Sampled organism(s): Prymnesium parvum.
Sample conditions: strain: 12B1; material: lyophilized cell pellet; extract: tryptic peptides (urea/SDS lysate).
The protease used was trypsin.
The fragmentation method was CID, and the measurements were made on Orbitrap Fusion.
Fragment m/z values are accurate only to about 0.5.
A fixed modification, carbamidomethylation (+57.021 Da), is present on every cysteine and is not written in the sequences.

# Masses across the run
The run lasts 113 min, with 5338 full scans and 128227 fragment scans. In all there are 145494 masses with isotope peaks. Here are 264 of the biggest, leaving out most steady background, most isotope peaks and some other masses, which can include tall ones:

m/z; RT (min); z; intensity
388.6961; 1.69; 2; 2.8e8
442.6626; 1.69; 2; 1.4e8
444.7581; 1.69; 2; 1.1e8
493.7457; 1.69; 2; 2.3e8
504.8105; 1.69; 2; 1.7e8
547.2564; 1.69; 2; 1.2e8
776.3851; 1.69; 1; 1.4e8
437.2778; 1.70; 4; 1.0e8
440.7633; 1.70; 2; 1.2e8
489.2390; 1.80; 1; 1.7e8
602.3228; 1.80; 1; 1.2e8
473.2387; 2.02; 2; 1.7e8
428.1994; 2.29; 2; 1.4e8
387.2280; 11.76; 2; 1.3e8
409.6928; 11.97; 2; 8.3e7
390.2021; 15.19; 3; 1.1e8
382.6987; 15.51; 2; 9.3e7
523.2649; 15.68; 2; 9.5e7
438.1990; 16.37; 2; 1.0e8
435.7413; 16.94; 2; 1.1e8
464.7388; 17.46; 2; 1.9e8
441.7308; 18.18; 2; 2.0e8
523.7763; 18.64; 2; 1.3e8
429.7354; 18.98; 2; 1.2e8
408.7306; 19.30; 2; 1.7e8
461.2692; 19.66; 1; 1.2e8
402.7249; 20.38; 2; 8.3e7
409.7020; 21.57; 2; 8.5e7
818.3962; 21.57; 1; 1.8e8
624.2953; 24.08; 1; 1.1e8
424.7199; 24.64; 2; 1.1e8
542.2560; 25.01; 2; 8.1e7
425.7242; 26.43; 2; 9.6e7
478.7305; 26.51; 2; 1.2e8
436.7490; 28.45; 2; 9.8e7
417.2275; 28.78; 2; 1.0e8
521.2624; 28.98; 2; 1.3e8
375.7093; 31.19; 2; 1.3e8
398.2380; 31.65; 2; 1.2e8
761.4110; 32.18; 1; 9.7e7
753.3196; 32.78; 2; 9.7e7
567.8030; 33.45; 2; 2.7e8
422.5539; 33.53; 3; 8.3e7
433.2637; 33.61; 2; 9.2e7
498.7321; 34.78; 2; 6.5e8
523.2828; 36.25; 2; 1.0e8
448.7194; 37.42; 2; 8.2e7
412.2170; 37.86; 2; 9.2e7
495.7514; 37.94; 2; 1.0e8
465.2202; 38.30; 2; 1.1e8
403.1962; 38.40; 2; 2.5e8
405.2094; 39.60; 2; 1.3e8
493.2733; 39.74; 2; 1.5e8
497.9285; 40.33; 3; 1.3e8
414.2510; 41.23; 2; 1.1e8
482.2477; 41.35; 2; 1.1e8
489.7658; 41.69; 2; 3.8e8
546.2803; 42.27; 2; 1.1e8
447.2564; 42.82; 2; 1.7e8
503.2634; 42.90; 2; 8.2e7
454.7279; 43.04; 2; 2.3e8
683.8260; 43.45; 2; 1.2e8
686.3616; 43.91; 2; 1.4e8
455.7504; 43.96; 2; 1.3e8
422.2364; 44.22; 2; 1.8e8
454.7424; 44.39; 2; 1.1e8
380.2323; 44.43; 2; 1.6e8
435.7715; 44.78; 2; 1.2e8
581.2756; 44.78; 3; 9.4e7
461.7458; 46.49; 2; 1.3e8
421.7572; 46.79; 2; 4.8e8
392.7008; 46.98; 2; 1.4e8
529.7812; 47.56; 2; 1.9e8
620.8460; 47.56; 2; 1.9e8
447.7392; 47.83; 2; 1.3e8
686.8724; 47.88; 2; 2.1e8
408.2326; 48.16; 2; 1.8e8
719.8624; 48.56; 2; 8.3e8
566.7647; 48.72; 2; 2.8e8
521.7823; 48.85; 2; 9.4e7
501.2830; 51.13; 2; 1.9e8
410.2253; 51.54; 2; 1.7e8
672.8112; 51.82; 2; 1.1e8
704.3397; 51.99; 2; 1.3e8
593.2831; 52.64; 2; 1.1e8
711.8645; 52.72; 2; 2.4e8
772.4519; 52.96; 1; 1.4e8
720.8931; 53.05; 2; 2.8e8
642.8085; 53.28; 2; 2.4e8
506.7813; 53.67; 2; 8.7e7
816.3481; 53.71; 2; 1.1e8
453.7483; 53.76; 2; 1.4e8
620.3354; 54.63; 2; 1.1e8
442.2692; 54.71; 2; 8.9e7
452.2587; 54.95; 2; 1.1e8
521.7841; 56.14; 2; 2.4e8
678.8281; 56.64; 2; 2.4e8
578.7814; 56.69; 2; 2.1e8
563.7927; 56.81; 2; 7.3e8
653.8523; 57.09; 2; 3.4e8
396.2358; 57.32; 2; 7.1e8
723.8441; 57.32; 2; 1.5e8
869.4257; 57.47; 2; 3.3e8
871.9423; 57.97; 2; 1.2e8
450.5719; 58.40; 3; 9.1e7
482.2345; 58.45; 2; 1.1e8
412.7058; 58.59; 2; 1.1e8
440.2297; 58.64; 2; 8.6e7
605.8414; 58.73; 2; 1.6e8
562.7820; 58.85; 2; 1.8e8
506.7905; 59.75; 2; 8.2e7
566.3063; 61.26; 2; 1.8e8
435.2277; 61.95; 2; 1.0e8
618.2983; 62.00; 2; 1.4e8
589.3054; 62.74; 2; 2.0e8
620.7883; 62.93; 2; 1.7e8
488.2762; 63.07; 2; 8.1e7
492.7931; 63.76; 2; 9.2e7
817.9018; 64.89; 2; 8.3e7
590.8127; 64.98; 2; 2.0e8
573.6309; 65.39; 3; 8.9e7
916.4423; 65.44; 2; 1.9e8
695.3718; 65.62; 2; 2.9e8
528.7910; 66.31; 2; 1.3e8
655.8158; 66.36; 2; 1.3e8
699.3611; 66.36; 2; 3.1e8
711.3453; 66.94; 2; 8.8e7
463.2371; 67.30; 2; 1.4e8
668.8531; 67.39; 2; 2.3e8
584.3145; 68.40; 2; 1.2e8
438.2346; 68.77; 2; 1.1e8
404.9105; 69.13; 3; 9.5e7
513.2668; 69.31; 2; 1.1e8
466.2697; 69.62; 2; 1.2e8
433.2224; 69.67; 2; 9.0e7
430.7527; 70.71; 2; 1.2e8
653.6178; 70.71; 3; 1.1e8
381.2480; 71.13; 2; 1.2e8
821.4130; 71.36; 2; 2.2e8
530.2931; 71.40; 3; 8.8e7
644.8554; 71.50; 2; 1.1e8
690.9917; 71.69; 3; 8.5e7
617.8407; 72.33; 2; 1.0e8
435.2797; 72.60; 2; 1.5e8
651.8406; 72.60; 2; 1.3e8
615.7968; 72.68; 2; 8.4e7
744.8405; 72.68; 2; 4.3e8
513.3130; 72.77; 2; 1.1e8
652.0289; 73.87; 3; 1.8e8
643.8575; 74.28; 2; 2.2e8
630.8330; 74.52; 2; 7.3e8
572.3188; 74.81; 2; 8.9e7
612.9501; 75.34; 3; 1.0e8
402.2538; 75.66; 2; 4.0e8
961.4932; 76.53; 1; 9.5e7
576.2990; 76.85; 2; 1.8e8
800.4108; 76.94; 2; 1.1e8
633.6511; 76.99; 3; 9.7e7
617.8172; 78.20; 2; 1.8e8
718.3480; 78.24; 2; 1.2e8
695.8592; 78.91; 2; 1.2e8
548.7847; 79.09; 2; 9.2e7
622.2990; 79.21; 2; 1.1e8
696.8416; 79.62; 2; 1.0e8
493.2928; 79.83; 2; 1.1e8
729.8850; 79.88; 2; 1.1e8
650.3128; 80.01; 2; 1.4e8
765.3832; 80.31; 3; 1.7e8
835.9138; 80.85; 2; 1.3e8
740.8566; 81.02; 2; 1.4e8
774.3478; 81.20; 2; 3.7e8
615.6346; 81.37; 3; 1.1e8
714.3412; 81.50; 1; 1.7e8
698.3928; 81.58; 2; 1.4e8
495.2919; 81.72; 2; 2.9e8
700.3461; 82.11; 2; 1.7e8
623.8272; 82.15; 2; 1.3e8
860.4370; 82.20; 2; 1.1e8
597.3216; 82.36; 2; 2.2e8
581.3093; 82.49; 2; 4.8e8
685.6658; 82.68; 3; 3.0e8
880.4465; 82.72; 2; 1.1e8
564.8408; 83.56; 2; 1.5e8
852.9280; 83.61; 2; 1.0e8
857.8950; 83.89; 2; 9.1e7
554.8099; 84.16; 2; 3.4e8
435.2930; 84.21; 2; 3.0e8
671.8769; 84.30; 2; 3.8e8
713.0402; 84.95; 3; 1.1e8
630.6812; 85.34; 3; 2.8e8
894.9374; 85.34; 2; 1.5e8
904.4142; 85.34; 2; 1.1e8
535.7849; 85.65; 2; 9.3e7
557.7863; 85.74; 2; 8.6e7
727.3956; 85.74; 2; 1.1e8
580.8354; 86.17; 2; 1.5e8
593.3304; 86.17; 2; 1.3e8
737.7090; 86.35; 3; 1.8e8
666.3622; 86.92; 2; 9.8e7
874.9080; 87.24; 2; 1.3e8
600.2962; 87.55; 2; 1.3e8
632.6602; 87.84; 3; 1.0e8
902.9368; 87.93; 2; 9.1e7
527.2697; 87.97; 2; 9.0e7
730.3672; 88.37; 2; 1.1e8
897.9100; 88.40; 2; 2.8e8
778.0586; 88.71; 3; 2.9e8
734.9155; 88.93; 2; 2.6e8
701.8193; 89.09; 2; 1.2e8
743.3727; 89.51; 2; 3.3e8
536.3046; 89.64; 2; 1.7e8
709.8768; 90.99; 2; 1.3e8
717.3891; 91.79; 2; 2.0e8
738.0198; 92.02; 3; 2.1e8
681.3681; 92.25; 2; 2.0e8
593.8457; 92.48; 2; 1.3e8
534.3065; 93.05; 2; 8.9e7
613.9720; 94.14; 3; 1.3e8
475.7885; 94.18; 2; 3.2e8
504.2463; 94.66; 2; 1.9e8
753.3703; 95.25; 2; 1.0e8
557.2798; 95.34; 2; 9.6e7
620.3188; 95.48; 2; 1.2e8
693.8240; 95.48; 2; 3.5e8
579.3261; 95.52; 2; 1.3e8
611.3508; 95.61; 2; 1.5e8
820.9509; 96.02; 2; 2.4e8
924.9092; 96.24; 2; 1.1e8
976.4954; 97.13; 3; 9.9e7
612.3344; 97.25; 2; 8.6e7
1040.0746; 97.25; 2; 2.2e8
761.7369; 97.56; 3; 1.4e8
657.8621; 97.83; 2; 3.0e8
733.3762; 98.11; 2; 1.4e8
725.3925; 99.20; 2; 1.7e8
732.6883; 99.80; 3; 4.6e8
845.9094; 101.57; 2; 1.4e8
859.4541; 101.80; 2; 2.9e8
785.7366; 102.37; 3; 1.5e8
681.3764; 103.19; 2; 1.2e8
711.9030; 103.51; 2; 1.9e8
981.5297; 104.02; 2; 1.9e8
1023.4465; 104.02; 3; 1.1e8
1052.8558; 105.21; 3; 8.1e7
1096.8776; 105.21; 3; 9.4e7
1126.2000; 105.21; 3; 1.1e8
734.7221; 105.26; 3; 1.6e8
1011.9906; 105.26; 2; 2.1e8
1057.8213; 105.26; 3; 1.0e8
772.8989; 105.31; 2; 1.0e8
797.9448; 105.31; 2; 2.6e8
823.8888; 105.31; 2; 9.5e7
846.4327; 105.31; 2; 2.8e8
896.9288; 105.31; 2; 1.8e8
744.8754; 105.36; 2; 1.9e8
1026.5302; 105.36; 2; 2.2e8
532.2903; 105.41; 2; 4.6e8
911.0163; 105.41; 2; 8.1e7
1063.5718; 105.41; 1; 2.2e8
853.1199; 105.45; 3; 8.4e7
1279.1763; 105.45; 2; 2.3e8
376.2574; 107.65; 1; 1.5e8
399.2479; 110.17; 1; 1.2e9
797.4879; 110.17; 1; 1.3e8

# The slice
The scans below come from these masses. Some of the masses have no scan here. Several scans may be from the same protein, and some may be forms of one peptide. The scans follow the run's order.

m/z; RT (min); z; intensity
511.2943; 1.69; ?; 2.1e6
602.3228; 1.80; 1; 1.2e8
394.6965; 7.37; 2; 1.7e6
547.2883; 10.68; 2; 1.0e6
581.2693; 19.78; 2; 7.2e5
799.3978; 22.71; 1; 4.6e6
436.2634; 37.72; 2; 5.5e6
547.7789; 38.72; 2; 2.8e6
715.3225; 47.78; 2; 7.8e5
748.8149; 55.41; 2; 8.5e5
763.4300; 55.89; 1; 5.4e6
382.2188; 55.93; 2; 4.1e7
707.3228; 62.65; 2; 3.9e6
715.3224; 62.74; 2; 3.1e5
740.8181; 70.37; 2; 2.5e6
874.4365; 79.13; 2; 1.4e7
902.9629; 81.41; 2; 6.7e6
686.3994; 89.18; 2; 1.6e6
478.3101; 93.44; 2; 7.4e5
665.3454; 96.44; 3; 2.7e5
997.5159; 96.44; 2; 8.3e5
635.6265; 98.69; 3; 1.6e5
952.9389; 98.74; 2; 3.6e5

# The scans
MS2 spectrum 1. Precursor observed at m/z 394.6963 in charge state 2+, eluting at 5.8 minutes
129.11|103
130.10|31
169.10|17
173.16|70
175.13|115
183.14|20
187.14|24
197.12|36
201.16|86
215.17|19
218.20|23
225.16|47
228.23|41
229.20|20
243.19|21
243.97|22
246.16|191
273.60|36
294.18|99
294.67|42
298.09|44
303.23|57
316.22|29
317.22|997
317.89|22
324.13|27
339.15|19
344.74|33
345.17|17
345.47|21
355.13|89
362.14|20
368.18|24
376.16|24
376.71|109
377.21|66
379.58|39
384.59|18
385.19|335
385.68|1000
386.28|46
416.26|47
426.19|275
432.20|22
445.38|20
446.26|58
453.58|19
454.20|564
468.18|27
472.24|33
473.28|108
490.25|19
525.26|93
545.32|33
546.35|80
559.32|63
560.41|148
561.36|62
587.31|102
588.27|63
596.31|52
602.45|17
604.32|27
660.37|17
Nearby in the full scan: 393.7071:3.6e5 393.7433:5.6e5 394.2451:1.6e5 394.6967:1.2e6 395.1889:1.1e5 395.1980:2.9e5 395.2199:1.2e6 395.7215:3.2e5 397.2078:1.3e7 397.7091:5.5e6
ID: unidentified

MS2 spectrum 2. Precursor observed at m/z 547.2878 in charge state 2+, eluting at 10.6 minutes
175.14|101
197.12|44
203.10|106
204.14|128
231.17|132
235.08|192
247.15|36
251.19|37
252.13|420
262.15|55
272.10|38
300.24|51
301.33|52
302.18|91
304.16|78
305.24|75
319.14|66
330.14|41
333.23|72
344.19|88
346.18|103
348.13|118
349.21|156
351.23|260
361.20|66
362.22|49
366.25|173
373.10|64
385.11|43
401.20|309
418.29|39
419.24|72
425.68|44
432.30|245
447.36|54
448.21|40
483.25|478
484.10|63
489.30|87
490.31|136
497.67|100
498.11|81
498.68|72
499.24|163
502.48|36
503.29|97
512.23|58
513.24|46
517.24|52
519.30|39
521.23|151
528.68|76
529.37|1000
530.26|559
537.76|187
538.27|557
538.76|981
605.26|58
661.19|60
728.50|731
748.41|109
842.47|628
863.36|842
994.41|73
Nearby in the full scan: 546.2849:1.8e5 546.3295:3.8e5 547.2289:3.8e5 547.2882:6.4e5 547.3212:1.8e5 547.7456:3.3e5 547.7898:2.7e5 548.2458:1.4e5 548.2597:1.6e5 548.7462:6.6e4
ID: NHNPAIATAGK 95%
Assigned peaks: y2 204.14 | b2-NH3 235.08 | b2 252.13 | b3-H2O 348.13 | b3-NH3 349.21 | b3 366.25 | y5 447.36 | y10^2+ 490.31 | b5-NH3 517.24 | p-H2O^2+ 538.76 | y8 728.50 | y9 842.47

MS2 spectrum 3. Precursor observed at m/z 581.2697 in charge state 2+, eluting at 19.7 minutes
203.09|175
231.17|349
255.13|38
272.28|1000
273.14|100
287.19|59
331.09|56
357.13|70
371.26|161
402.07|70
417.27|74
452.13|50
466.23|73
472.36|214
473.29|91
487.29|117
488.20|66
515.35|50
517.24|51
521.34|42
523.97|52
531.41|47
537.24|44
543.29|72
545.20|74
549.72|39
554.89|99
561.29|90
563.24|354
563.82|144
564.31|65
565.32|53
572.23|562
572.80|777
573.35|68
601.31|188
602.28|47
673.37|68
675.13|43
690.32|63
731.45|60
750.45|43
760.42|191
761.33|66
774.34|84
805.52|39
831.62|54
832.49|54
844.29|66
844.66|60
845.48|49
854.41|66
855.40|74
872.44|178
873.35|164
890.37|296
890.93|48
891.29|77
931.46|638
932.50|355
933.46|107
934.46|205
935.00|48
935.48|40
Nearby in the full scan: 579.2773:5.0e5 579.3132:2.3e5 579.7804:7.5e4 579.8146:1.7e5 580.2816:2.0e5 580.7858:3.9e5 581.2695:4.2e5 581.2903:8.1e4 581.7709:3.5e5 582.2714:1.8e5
ID: TESNEETVPR 99%
Assigned peaks: a2 203.09 | b2 231.17 | y2 272.28 | y3 371.26 | y8^2+ 466.23 | y4 472.36 | y4 M+1 473.29 | b5-H2O 543.29 | b5 561.29 | p-H2O^2+ 572.23 | y5 601.31 | y5 M+1 602.28 | b6 690.32 | b7-NH3 774.34 | b8-H2O 872.44 | b8 890.37 | y8 931.46 | y8 M+1 932.50

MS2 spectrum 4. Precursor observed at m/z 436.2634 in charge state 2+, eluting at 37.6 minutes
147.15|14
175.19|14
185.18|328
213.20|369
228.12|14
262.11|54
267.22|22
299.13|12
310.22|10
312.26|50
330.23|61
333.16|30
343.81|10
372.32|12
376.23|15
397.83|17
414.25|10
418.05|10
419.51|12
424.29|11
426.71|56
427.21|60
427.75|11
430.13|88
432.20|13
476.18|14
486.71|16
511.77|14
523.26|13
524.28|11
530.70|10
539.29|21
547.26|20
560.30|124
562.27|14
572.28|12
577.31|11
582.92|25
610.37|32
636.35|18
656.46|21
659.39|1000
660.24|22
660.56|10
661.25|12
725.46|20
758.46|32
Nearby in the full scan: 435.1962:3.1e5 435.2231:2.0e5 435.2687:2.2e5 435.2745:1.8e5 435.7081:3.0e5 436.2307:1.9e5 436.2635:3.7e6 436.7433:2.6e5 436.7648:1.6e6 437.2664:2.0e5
ID: LVVQVADK 99%
Assigned peaks: a2 185.18 | b2 213.20 | y2 262.11 | b3 312.26 | y6^2+ 330.23 | y3 333.16 | p-H2O^2+ 427.21 | b5 539.29 | y5 560.30 | b6 610.37 | y6 659.39 | y6 M+1 660.24 | b7 725.46 | y7 758.46

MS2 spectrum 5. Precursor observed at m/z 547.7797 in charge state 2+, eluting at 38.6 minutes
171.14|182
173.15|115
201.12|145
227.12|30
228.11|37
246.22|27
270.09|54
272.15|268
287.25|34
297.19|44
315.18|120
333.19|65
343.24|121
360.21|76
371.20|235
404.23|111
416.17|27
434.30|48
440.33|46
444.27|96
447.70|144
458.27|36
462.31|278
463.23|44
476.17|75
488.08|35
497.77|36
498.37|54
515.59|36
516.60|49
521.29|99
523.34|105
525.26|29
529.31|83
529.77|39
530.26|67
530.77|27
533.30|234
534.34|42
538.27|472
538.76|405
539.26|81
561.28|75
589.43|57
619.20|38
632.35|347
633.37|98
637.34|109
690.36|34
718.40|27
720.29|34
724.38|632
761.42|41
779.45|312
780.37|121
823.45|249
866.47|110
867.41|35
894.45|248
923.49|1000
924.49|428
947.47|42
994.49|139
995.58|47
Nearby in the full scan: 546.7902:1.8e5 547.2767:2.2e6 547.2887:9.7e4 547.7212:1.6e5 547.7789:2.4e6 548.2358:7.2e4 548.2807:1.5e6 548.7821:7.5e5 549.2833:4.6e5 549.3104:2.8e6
ID: SLAVSNYNAR 99%
Assigned peaks: a2 173.15 | b2 201.12 | y2-H2O 228.11 | y2 246.22 | b3 272.15 | a4 or y3-NH3 343.24 | y3 360.21 | b4 371.20 | b5-H2O 440.33 | y8^2+ 447.70 | b5 458.27 | y4 523.34 | p-H2O^2+ 538.76 | y5 637.34 | b7-NH3 718.40 | y6 724.38 | y7 823.45 | y8 894.45

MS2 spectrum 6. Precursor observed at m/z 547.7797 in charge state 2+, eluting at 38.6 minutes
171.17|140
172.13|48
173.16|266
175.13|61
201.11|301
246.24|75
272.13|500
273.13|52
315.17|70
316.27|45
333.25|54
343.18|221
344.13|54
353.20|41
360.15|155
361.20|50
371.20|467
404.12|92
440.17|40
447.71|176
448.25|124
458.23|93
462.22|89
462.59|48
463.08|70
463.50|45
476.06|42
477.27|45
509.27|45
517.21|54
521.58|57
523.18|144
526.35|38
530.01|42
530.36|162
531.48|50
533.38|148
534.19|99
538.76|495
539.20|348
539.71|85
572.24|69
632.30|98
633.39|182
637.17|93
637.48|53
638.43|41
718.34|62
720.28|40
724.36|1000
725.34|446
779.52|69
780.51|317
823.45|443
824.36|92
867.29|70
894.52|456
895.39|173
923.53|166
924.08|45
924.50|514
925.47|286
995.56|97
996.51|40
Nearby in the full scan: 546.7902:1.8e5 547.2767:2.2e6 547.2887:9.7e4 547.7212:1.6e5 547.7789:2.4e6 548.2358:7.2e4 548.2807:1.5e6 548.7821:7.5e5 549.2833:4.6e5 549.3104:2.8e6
The same precursor as scan 5 and at about the same time. Recurring here: that scan's y2, y3, y4, y5, y6, y7, y8 and y8^2+.
ID: SLAVSNYNAR 99%
Assigned peaks: a2 173.16 | y1 175.13 | b2 201.11 | y2 246.24 | b3 272.13 | a4 or y3-NH3 343.18 | b4-H2O 353.20 | y3 360.15 | y3 M+1 361.20 | b4 371.20 | b5-H2O 440.17 | y8^2+ 447.71 | b5 458.23 | y4 523.18 | p-H2O^2+ 538.76 | b6 572.24 | y5 637.17 | b7-NH3 718.34 | y6 724.36 | y6 M+1 725.34 | y7 823.45 | y7 M+1 824.36 | y8 894.52 | y8 M+1 895.39

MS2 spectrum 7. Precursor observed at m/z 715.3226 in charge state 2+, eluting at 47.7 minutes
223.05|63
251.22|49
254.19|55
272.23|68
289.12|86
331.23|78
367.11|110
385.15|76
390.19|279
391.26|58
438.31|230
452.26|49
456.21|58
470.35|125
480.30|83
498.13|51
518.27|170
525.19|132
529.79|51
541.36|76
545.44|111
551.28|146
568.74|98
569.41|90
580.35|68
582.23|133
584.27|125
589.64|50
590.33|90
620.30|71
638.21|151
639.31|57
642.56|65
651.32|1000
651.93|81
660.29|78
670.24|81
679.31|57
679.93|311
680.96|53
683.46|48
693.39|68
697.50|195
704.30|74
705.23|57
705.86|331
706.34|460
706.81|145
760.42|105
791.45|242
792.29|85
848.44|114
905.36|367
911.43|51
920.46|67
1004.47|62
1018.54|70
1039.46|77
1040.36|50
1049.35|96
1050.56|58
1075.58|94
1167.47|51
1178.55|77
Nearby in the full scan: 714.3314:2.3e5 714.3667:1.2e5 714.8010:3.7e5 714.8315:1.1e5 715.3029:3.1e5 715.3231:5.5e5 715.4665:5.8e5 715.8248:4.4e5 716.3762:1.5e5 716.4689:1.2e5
ID: YVYDEPM(ox)QVNR 90%
Assigned peaks: y2-NH3 272.23 | y2 289.12 | b4 541.36 | y9^2+ 584.27 | b5 670.24 | p-H2O^2+ 706.34 | y6 760.42 | y8 1004.47 | y9 1167.47

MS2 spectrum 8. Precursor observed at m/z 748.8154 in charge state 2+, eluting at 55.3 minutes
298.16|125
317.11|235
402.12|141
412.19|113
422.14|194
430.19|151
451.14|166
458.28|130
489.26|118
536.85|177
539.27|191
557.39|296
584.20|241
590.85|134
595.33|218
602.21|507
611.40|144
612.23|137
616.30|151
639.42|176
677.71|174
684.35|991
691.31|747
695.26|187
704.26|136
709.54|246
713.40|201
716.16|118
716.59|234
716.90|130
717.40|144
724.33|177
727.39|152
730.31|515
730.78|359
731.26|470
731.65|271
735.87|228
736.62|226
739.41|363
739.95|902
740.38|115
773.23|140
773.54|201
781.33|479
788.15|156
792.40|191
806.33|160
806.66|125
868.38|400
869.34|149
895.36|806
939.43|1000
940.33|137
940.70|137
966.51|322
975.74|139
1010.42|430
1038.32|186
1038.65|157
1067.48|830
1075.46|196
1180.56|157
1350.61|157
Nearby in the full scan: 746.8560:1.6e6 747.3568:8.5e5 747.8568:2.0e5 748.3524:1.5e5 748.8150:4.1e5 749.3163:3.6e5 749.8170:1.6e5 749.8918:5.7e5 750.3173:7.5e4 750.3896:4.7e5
ID: SGGDLGDFGPGDM(ox)QK 99%
Assigned peaks: b4 317.11 | a5 402.12 | b5-H2O 412.19 | y3 422.14 | b5 430.19 | b7-H2O 584.20 | y11^2+ 590.85 | b7 602.21 | y6 691.31 | p-H2O^2+ 739.95 | b9 806.33 | y8 895.36 | y9 1010.42 | y10 1067.48 | b12 1075.46 | y11 1180.56 | b14 1350.61

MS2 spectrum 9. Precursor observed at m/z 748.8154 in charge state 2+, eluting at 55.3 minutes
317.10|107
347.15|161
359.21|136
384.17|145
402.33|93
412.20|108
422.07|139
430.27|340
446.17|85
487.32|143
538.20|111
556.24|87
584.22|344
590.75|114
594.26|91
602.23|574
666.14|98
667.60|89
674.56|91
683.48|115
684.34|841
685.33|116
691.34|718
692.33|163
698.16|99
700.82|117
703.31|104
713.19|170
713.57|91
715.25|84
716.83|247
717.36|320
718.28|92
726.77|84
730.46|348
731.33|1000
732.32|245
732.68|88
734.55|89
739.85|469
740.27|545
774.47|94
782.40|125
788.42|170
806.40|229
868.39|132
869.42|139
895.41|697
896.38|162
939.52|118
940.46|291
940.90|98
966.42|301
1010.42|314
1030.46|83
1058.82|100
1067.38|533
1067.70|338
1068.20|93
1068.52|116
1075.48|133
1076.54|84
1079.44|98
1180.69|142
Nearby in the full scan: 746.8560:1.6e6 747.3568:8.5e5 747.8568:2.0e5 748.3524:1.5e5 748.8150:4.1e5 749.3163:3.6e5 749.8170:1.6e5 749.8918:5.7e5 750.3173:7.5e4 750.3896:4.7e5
Same precursor as scan 8 and at about the same time. Recurring here: scan 8's b9, b12, y6, y8, y9, y10, y11 and y11^2+.
ID: SGGDLGDFGPGDM(ox)QK 99%
Assigned peaks: b4 317.10 | b5-H2O 412.20 | b5 430.27 | b6 487.32 | b7-H2O 584.22 | y11^2+ 590.75 | y5 594.26 | b7 602.23 | y6 691.34 | y6 M+1 692.33 | b8-H2O or y7-NH3 731.33 | p-H2O^2+ 740.27 | b9-H2O 788.42 | b9 806.40 | y8 895.41 | y8 M+1 896.38 | y9 1010.42 | y10 1067.38 | b12 1075.48 | b12 M+1 1076.54 | y11 1180.69

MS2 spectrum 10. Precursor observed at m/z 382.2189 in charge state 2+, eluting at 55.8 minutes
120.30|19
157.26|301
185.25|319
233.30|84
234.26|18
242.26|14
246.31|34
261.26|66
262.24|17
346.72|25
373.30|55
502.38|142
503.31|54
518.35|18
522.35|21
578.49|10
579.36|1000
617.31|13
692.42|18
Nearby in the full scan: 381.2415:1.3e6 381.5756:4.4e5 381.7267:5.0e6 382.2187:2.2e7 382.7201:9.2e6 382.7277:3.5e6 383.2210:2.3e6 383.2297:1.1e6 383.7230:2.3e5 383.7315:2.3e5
ID: ALGFEVK 99%
Assigned peaks: a2 157.26 | b2 185.25 | b3 242.26 | y2 246.31 | y6^2+ 346.72 | p-H2O^2+ 373.30 | b5 518.35 | y4 522.35 | y5 579.36

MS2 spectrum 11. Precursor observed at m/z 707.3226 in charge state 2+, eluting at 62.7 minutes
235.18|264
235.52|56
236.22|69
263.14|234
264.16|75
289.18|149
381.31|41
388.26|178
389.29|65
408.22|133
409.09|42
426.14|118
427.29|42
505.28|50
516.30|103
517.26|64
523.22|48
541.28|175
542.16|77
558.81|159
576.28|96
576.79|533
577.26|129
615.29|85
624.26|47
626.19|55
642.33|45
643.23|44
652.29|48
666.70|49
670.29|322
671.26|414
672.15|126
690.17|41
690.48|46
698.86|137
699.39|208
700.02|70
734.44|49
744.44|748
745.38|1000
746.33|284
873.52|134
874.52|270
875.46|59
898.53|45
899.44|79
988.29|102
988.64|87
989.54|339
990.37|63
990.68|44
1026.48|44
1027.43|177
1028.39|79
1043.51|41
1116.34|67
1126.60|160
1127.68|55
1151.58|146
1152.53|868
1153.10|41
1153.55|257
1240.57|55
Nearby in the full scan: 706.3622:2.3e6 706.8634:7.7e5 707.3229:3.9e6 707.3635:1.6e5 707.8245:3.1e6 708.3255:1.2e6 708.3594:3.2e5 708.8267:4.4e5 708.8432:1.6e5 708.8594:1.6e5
Against scan 7, the neutral mass is about 16.00 Da lighter. Recurring here: scan 7's b4, b5 and y2. Moved by the same mass, divided by the ion's charge: that scan's y6 to 744.44, y8 to 988.64, y9 to 1151.58, y9^2+ to 576.28.
ID: YVYDEPMQVNR 99%
Assigned peaks: a2 235.18 | b2 263.14 | y2 289.18 | y3 388.26 | y3 M+1 389.29 | b3-H2O 408.22 | b3-H2O M+1 409.09 | b3 426.14 | b3 M+1 427.29 | y4 516.30 | b4-H2O 523.22 | b4 541.28 | b4 M+1 542.16 | y9^2+ 576.28 | a5 642.33 | b5-H2O 652.29 | b5 670.29 | y6 744.44 | y7 873.52 | b7 898.53 | y8 988.64 | b8 1026.48 | y9 1151.58

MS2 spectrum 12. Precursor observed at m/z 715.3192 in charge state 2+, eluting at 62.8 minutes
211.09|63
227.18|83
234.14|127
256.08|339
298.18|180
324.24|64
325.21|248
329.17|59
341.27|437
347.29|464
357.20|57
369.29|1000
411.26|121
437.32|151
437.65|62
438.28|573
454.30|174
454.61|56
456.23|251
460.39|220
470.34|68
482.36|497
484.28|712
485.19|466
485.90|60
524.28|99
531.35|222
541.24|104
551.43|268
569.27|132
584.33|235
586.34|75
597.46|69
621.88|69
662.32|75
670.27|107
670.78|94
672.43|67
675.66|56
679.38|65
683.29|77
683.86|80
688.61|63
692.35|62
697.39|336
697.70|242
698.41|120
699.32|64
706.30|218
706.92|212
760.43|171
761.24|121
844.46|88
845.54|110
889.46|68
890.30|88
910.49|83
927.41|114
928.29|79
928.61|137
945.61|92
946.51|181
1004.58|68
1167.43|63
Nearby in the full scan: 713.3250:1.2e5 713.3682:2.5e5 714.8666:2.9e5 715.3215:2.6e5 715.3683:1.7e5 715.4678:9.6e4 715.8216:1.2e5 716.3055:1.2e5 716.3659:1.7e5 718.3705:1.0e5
The same precursor as scan 7, but 15 min later. The peaks in common include that scan's b4, b5, y6, y8, y9 and y9^2+.
ID: YVYDEPM(ox)QVNR 90%
Assigned peaks: b4 541.24 | y9^2+ 584.33 | b5 670.27 | p-H2O^2+ 706.30 | y6 760.43 | y7 889.46 | y8 1004.58 | y9 1167.43

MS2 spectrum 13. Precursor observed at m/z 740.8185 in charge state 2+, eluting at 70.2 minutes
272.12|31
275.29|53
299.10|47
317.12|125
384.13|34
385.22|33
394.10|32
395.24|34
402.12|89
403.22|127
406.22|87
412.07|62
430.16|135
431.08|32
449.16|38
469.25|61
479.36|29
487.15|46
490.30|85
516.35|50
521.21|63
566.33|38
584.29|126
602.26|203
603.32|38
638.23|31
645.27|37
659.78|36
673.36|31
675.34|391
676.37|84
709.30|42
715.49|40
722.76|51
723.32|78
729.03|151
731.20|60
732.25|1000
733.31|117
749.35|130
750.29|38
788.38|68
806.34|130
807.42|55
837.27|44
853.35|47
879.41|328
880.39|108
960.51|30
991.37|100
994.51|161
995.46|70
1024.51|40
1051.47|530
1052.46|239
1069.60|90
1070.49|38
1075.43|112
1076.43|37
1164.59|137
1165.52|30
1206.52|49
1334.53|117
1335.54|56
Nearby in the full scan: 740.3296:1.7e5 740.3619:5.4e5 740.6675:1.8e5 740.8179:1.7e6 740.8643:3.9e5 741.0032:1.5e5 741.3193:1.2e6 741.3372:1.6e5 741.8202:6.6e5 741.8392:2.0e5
Compared with scan 8, this peptide measures about 15.99 Da lighter. Shared peaks include scan 8's b4, b5, b7, b9 and b12. Shifted by that mass: scan 8's b14 to 1334.53, y3 to 406.22, y6 to 675.34, y8 to 879.41, y9 to 994.51.
ID: SGGDLGDFGPGDMQK 99%
Assigned peaks: y2 275.29 | b4-H2O 299.10 | b4 317.12 | a5 402.12 | y3 406.22 | b5 430.16 | b5 M+1 431.08 | b6-H2O 469.25 | b6 487.15 | y4 521.21 | b7-H2O 584.29 | b7 602.26 | b7 M+1 603.32 | y6 675.34 | y6 M+1 676.37 | b8 749.35 | b8 M+1 750.29 | b9-H2O 788.38 | b9 806.34 | b9 M+1 807.42 | y8 879.41 | y8 M+1 880.39 | b11 960.51 | y9 994.51 | y9 M+1 995.46 | y10 1051.47 | y10 M+1 1052.46 | b12 1075.43 | b12 M+1 1076.43 | y11 1164.59 | y11 M+1 1165.52 | b13 1206.52 | b14 1334.53 | b14 M+1 1335.54

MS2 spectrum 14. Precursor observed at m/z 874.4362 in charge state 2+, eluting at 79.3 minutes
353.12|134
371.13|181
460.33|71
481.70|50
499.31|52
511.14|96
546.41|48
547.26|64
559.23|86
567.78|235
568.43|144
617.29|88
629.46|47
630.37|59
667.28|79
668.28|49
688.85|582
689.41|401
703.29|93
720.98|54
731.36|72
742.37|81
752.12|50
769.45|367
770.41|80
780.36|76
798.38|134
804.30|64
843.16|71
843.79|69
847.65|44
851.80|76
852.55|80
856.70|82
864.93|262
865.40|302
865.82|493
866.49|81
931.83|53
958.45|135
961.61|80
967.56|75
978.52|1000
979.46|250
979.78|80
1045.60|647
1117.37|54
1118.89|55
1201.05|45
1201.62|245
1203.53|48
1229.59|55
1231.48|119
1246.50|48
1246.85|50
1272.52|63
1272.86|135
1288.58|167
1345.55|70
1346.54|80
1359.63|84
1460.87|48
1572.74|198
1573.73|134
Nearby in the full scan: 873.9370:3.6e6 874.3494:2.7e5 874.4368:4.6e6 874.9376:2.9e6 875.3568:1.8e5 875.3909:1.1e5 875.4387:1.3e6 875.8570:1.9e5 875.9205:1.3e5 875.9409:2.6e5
ID: TGESTAGVSAEQAVAELK 99%
Assigned peaks: y3-H2O 371.13 | y4 460.33 | b6 547.26 | y5 559.23 | y6 630.37 | b8 703.29 | p-H2O^2+ 865.82 | y9 958.45 | y10 1045.60 | y12 1201.62 | y13 1272.52 | b14 1288.58 | b15 1359.63 | y15 1460.87 | y16-NH3 1572.74 | y16-NH3 M+1 1573.73

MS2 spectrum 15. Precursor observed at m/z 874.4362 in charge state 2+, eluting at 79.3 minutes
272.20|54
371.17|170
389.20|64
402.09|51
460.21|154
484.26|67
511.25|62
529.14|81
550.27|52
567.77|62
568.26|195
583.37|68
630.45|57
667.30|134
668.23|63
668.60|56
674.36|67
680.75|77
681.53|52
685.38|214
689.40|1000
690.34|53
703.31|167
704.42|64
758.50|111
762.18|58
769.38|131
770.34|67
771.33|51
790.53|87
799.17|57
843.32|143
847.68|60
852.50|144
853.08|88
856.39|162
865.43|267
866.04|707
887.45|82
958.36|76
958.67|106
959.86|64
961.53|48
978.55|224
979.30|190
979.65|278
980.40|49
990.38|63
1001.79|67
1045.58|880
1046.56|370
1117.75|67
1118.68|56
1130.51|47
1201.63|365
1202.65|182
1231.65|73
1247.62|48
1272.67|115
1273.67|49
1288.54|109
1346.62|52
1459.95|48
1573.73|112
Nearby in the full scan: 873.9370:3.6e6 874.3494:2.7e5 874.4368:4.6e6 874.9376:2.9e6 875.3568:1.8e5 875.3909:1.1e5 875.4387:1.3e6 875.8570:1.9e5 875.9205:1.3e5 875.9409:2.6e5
Same precursor as scan 14 and at about the same time. Shared peaks include scan 14's b8, b14, y4, y6, y9, y10, y12 and y13.
ID: TGESTAGVSAEQAVAELK 99%
Assigned peaks: y3-H2O 371.17 | y3 389.20 | y4 460.21 | b6-H2O 529.14 | y6 630.45 | b8-H2O 685.38 | b8 703.31 | b8 M+1 704.42 | y7 758.50 | b9 790.53 | b10-H2O 843.32 | p-H2O^2+ 865.43 | y8 887.45 | y9 958.67 | y9 M+1 959.86 | b11 990.38 | y10 1045.58 | y10 M+1 1046.56 | y12 1201.63 | y12 M+1 1202.65 | y13 1272.67 | y13 M+1 1273.67 | b14 1288.54 | a17 1573.73

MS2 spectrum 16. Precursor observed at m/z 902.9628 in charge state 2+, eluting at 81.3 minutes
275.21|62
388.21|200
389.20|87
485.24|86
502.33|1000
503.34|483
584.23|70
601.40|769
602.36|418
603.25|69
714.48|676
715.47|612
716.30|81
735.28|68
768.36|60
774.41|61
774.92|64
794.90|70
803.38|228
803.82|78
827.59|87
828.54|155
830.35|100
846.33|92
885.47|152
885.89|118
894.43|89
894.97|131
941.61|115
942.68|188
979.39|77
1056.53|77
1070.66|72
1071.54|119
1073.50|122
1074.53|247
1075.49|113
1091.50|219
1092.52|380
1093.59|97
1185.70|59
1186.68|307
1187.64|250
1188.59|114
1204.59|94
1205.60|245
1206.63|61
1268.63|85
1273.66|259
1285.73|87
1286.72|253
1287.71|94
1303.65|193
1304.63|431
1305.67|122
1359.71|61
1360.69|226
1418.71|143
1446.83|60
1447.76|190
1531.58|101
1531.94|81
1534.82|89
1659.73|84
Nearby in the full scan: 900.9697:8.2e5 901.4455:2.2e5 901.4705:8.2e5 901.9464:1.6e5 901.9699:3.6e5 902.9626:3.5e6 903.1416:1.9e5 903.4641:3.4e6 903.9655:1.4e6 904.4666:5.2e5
ID: unknown

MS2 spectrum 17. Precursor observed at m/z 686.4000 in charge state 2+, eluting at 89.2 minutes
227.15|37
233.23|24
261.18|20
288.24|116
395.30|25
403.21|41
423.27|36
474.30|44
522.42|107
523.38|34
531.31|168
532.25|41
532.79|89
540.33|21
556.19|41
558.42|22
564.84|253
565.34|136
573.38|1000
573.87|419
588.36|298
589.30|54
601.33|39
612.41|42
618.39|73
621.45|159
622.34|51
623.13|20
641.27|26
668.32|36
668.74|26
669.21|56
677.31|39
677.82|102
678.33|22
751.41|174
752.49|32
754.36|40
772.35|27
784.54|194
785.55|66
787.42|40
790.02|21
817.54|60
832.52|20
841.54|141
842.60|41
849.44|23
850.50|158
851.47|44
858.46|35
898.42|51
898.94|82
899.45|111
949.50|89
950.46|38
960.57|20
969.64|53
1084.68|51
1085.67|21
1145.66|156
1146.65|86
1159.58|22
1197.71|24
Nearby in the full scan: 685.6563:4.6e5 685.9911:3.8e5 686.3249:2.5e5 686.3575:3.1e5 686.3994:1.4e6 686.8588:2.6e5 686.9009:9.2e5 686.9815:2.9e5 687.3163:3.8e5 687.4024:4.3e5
ID: none found

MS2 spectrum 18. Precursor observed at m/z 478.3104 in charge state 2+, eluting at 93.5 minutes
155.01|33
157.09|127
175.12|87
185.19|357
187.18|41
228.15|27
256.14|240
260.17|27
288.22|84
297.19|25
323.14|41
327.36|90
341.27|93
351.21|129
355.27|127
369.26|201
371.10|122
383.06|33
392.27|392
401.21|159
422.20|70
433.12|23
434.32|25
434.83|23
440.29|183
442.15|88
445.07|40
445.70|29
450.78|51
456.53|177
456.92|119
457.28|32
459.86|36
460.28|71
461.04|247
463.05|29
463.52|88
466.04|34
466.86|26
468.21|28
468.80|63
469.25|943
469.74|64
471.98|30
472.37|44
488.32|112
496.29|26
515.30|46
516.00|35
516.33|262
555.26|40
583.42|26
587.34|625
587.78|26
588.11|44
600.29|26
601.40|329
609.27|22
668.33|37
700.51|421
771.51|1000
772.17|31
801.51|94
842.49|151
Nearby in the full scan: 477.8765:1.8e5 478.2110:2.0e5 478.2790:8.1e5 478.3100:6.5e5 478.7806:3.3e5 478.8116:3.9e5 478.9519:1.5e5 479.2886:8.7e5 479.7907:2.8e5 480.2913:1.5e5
ID: IAAVIDLLK 99%
Assigned peaks: a2 157.09 | b2 185.19 | a3 228.15 | b3 256.14 | y2 260.17 | y6^2+ 351.21 | b4 355.27 | a5 440.29 | p-H2O^2+ 469.25 | y4 488.32 | y5 601.40 | y6 700.51 | y7 771.51 | y8 842.49

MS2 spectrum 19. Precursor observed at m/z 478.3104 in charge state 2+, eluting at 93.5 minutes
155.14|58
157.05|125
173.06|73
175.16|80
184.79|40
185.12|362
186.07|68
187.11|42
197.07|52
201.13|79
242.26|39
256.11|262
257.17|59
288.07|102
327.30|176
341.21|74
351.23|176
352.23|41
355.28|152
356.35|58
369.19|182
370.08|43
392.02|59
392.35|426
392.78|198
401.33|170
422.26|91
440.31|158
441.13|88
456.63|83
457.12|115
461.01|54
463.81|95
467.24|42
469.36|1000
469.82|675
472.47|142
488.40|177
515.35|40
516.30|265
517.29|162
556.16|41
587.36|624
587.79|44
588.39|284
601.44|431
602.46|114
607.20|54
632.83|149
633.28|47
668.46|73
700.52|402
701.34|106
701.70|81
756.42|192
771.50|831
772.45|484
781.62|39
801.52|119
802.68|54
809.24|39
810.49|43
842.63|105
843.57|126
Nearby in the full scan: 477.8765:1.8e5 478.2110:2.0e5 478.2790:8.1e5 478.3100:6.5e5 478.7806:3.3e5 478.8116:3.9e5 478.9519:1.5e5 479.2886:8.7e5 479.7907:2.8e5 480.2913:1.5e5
The same precursor as scan 18 and at about the same time. The peaks in common include that scan's b2, b3, b4, y4, y5, y6, y7 and y8.
ID: IAAVIDLLK 98%
Assigned peaks: b2 185.12 | y2-H2O 242.26 | b3 256.11 | a4 327.30 | b4 355.28 | p-H2O^2+ 469.36 | y4 488.40 | y5 601.44 | y5 M+1 602.46 | a7 668.46 | y6 700.52 | y6 M+1 701.34 | y7 771.50 | y7 M+1 772.45 | a8 781.62 | y8 842.63

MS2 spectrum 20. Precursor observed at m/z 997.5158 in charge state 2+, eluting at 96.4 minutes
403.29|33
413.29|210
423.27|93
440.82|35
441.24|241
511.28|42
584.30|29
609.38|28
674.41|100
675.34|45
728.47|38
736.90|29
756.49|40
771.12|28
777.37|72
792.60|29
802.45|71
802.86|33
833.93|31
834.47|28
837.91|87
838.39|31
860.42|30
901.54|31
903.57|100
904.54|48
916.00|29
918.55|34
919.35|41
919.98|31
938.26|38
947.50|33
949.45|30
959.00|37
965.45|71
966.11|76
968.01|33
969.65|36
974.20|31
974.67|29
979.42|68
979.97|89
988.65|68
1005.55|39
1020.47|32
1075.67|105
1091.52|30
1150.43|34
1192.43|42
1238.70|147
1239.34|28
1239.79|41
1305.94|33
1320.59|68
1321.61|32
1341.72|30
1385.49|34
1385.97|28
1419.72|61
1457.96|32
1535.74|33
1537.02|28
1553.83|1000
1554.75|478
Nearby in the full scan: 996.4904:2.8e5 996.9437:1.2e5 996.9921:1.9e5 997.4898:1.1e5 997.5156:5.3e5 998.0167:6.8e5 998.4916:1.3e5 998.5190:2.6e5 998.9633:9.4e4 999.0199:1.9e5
ID: AAGAGIPAFYTATGAGTLVER 99%
Assigned peaks: y3 403.29 | a6 413.29 | b6-H2O 423.27 | b6 441.24 | b8 609.38 | y6 674.41 | y6 M+1 675.34 | b9 756.49 | y8 802.45 | b10-H2O 901.54 | y9 903.57 | y9 M+1 904.54 | b10 919.35 | y10 974.67 | p-H2O^2+ 988.65 | b11 1020.47 | y11 1075.67 | b12 1091.52 | y12 1238.70 | b15 1320.59 | b15 M+1 1321.61 | y15-H2O 1535.74 | y15 1553.83 | y15 M+1 1554.75

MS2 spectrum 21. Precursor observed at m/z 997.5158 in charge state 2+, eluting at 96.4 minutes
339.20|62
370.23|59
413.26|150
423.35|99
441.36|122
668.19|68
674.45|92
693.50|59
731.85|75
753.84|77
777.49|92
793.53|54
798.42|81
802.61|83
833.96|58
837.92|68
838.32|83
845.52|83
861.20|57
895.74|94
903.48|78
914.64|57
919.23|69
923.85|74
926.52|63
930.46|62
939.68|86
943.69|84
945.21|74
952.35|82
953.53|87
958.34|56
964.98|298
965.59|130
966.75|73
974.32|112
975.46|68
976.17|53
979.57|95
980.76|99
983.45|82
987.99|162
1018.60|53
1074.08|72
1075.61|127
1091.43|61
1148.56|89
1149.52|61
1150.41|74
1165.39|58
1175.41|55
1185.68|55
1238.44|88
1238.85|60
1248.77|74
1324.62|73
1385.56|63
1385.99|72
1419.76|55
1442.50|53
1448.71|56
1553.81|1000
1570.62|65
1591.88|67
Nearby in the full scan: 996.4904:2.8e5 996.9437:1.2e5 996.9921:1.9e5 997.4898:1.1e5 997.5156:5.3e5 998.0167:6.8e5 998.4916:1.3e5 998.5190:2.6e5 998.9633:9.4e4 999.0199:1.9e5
Same precursor as scan 20 and at about the same time. The peaks in common include scan 20's b12, y6, y8, y9, y10, y11, y12 and y15.
ID: AAGAGIPAFYTATGAGTLVER 99%
Assigned peaks: a6 413.26 | b6-H2O 423.35 | b6 441.36 | y6 674.45 | y13^2+ 693.50 | y15^2+ 777.49 | y8 802.61 | y16^2+ 833.96 | y9 903.48 | y19^2+ 926.52 | y10 974.32 | y10 M+1 975.46 | y11 1075.61 | b12 1091.43 | y12 1238.44 | y15 1553.81 | b18 1591.88

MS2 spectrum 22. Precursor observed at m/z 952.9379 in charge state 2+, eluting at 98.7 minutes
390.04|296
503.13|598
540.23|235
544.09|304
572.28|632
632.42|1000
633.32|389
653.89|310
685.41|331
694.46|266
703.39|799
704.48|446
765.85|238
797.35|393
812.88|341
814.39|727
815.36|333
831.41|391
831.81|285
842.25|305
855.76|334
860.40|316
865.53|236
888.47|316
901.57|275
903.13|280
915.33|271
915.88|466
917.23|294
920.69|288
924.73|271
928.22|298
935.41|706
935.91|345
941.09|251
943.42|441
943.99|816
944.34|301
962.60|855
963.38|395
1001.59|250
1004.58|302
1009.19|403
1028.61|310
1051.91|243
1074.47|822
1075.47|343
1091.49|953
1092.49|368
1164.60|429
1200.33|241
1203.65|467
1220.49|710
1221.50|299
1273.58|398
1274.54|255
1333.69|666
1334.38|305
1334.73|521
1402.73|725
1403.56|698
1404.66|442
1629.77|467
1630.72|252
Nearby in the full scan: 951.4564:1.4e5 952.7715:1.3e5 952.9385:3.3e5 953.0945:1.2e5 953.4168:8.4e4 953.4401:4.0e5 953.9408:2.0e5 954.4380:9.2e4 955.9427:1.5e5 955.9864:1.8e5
ID: GQWEALEEMQAENLTR 99%
Assigned peaks: b5 572.28 | y5 632.42 | y5 M+1 633.32 | b6 685.41 | y6 703.39 | y6 M+1 704.48 | b7-NH3 797.35 | b7 814.39 | b7 M+1 815.36 | y7 831.41 | y14^2+ 860.40 | y15^2+ 924.73 | b8 943.42 | p-H2O^2+ 943.99 | y8 962.60 | b9 1074.47 | b9 M+1 1075.47 | y9 1091.49 | y9 M+1 1092.49 | y10 1220.49 | y10 M+1 1221.50 | b11 1273.58 | b11 M+1 1274.54 | y11 1333.69 | b12 1402.73 | b12 M+1 1403.56 | y12 1404.66 | b14 1629.77 | b14 M+1 1630.72

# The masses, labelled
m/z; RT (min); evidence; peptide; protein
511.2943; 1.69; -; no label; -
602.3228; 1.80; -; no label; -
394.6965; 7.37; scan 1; no label; -
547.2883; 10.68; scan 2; NHNPAIATAGK; 3-oxoacid CoA-transferase (A0AB34IT38)
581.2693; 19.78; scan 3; TESNEETVPR; Tim44-like domain-containing protein (A0AB34IIY7)
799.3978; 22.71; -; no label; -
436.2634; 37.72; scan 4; LVVQVADK; Proteasome alpha-type subunits domain-containing protein (A0AB34JZS9)
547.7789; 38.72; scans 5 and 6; SLAVSNYNAR; NADP-dependent oxidoreductase domain-containing protein (A0AB34IWQ3)
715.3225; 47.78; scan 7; YVYDEPM(ox)QVNR; Proteasome alpha-type subunits domain-containing protein (A0AB34JZS9)
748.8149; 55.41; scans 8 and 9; SGGDLGDFGPGDM(ox)QK; Peptidyl-prolyl cis-trans isomerase (A0AB34IHT3)
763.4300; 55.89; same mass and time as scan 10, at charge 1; ALGFEVK; EF-hand domain-containing protein (A0AB34JUZ8)
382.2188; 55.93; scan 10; ALGFEVK; EF-hand domain-containing protein (A0AB34JUZ8)
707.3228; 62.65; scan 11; YVYDEPMQVNR; Proteasome alpha-type subunits domain-containing protein (A0AB34JZS9)
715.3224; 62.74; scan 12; YVYDEPM(ox)QVNR; Proteasome alpha-type subunits domain-containing protein (A0AB34JZS9)
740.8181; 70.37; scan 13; SGGDLGDFGPGDMQK; Peptidyl-prolyl cis-trans isomerase (A0AB34IHT3)
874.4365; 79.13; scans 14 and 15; TGESTAGVSAEQAVAELK; Peptidyl-prolyl cis-trans isomerase (A0AB34IHT3)
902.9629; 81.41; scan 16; no label; -
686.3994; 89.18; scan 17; no label; -
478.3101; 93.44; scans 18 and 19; IAAVIDLLK; SOUL heme-binding protein (A0AB34KAX1)
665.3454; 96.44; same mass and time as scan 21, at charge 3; AAGAGIPAFYTATGAGTLVER; 3-oxoacid CoA-transferase (A0AB34IT38)
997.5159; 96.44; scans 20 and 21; AAGAGIPAFYTATGAGTLVER; 3-oxoacid CoA-transferase (A0AB34IT38)
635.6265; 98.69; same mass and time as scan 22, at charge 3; GQWEALEEMQAENLTR; NADP-dependent oxidoreductase domain-containing protein (A0AB34IWQ3)
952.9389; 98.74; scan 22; GQWEALEEMQAENLTR; NADP-dependent oxidoreductase domain-containing protein (A0AB34IWQ3)

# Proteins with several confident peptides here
- Scans 2, 20 and 21: 2 peptides of 3-oxoacid CoA-transferase (AB1Y20_008429, A0AB34IT38). These scans cover residues 132-152 and 216-226 of its 288 residues.
- Scans 4, 7, 11 and 12: 2 peptides of Proteasome alpha-type subunits domain-containing protein (AB1Y20_015316, A0AB34JZS9). These scans cover residues 97-115 of its 271 residues.
- Scans 5, 6 and 22: 2 peptides of NADP-dependent oxidoreductase domain-containing protein (AB1Y20_007645, A0AB34IWQ3). These scans cover residues 174-199 of its 323 residues.
- Scans 8, 9, 13, 14 and 15: 2 peptides of Peptidyl-prolyl cis-trans isomerase (AB1Y20_013902, A0AB34IHT3). These scans cover residues 23-40 and 71-85 of its 116 residues.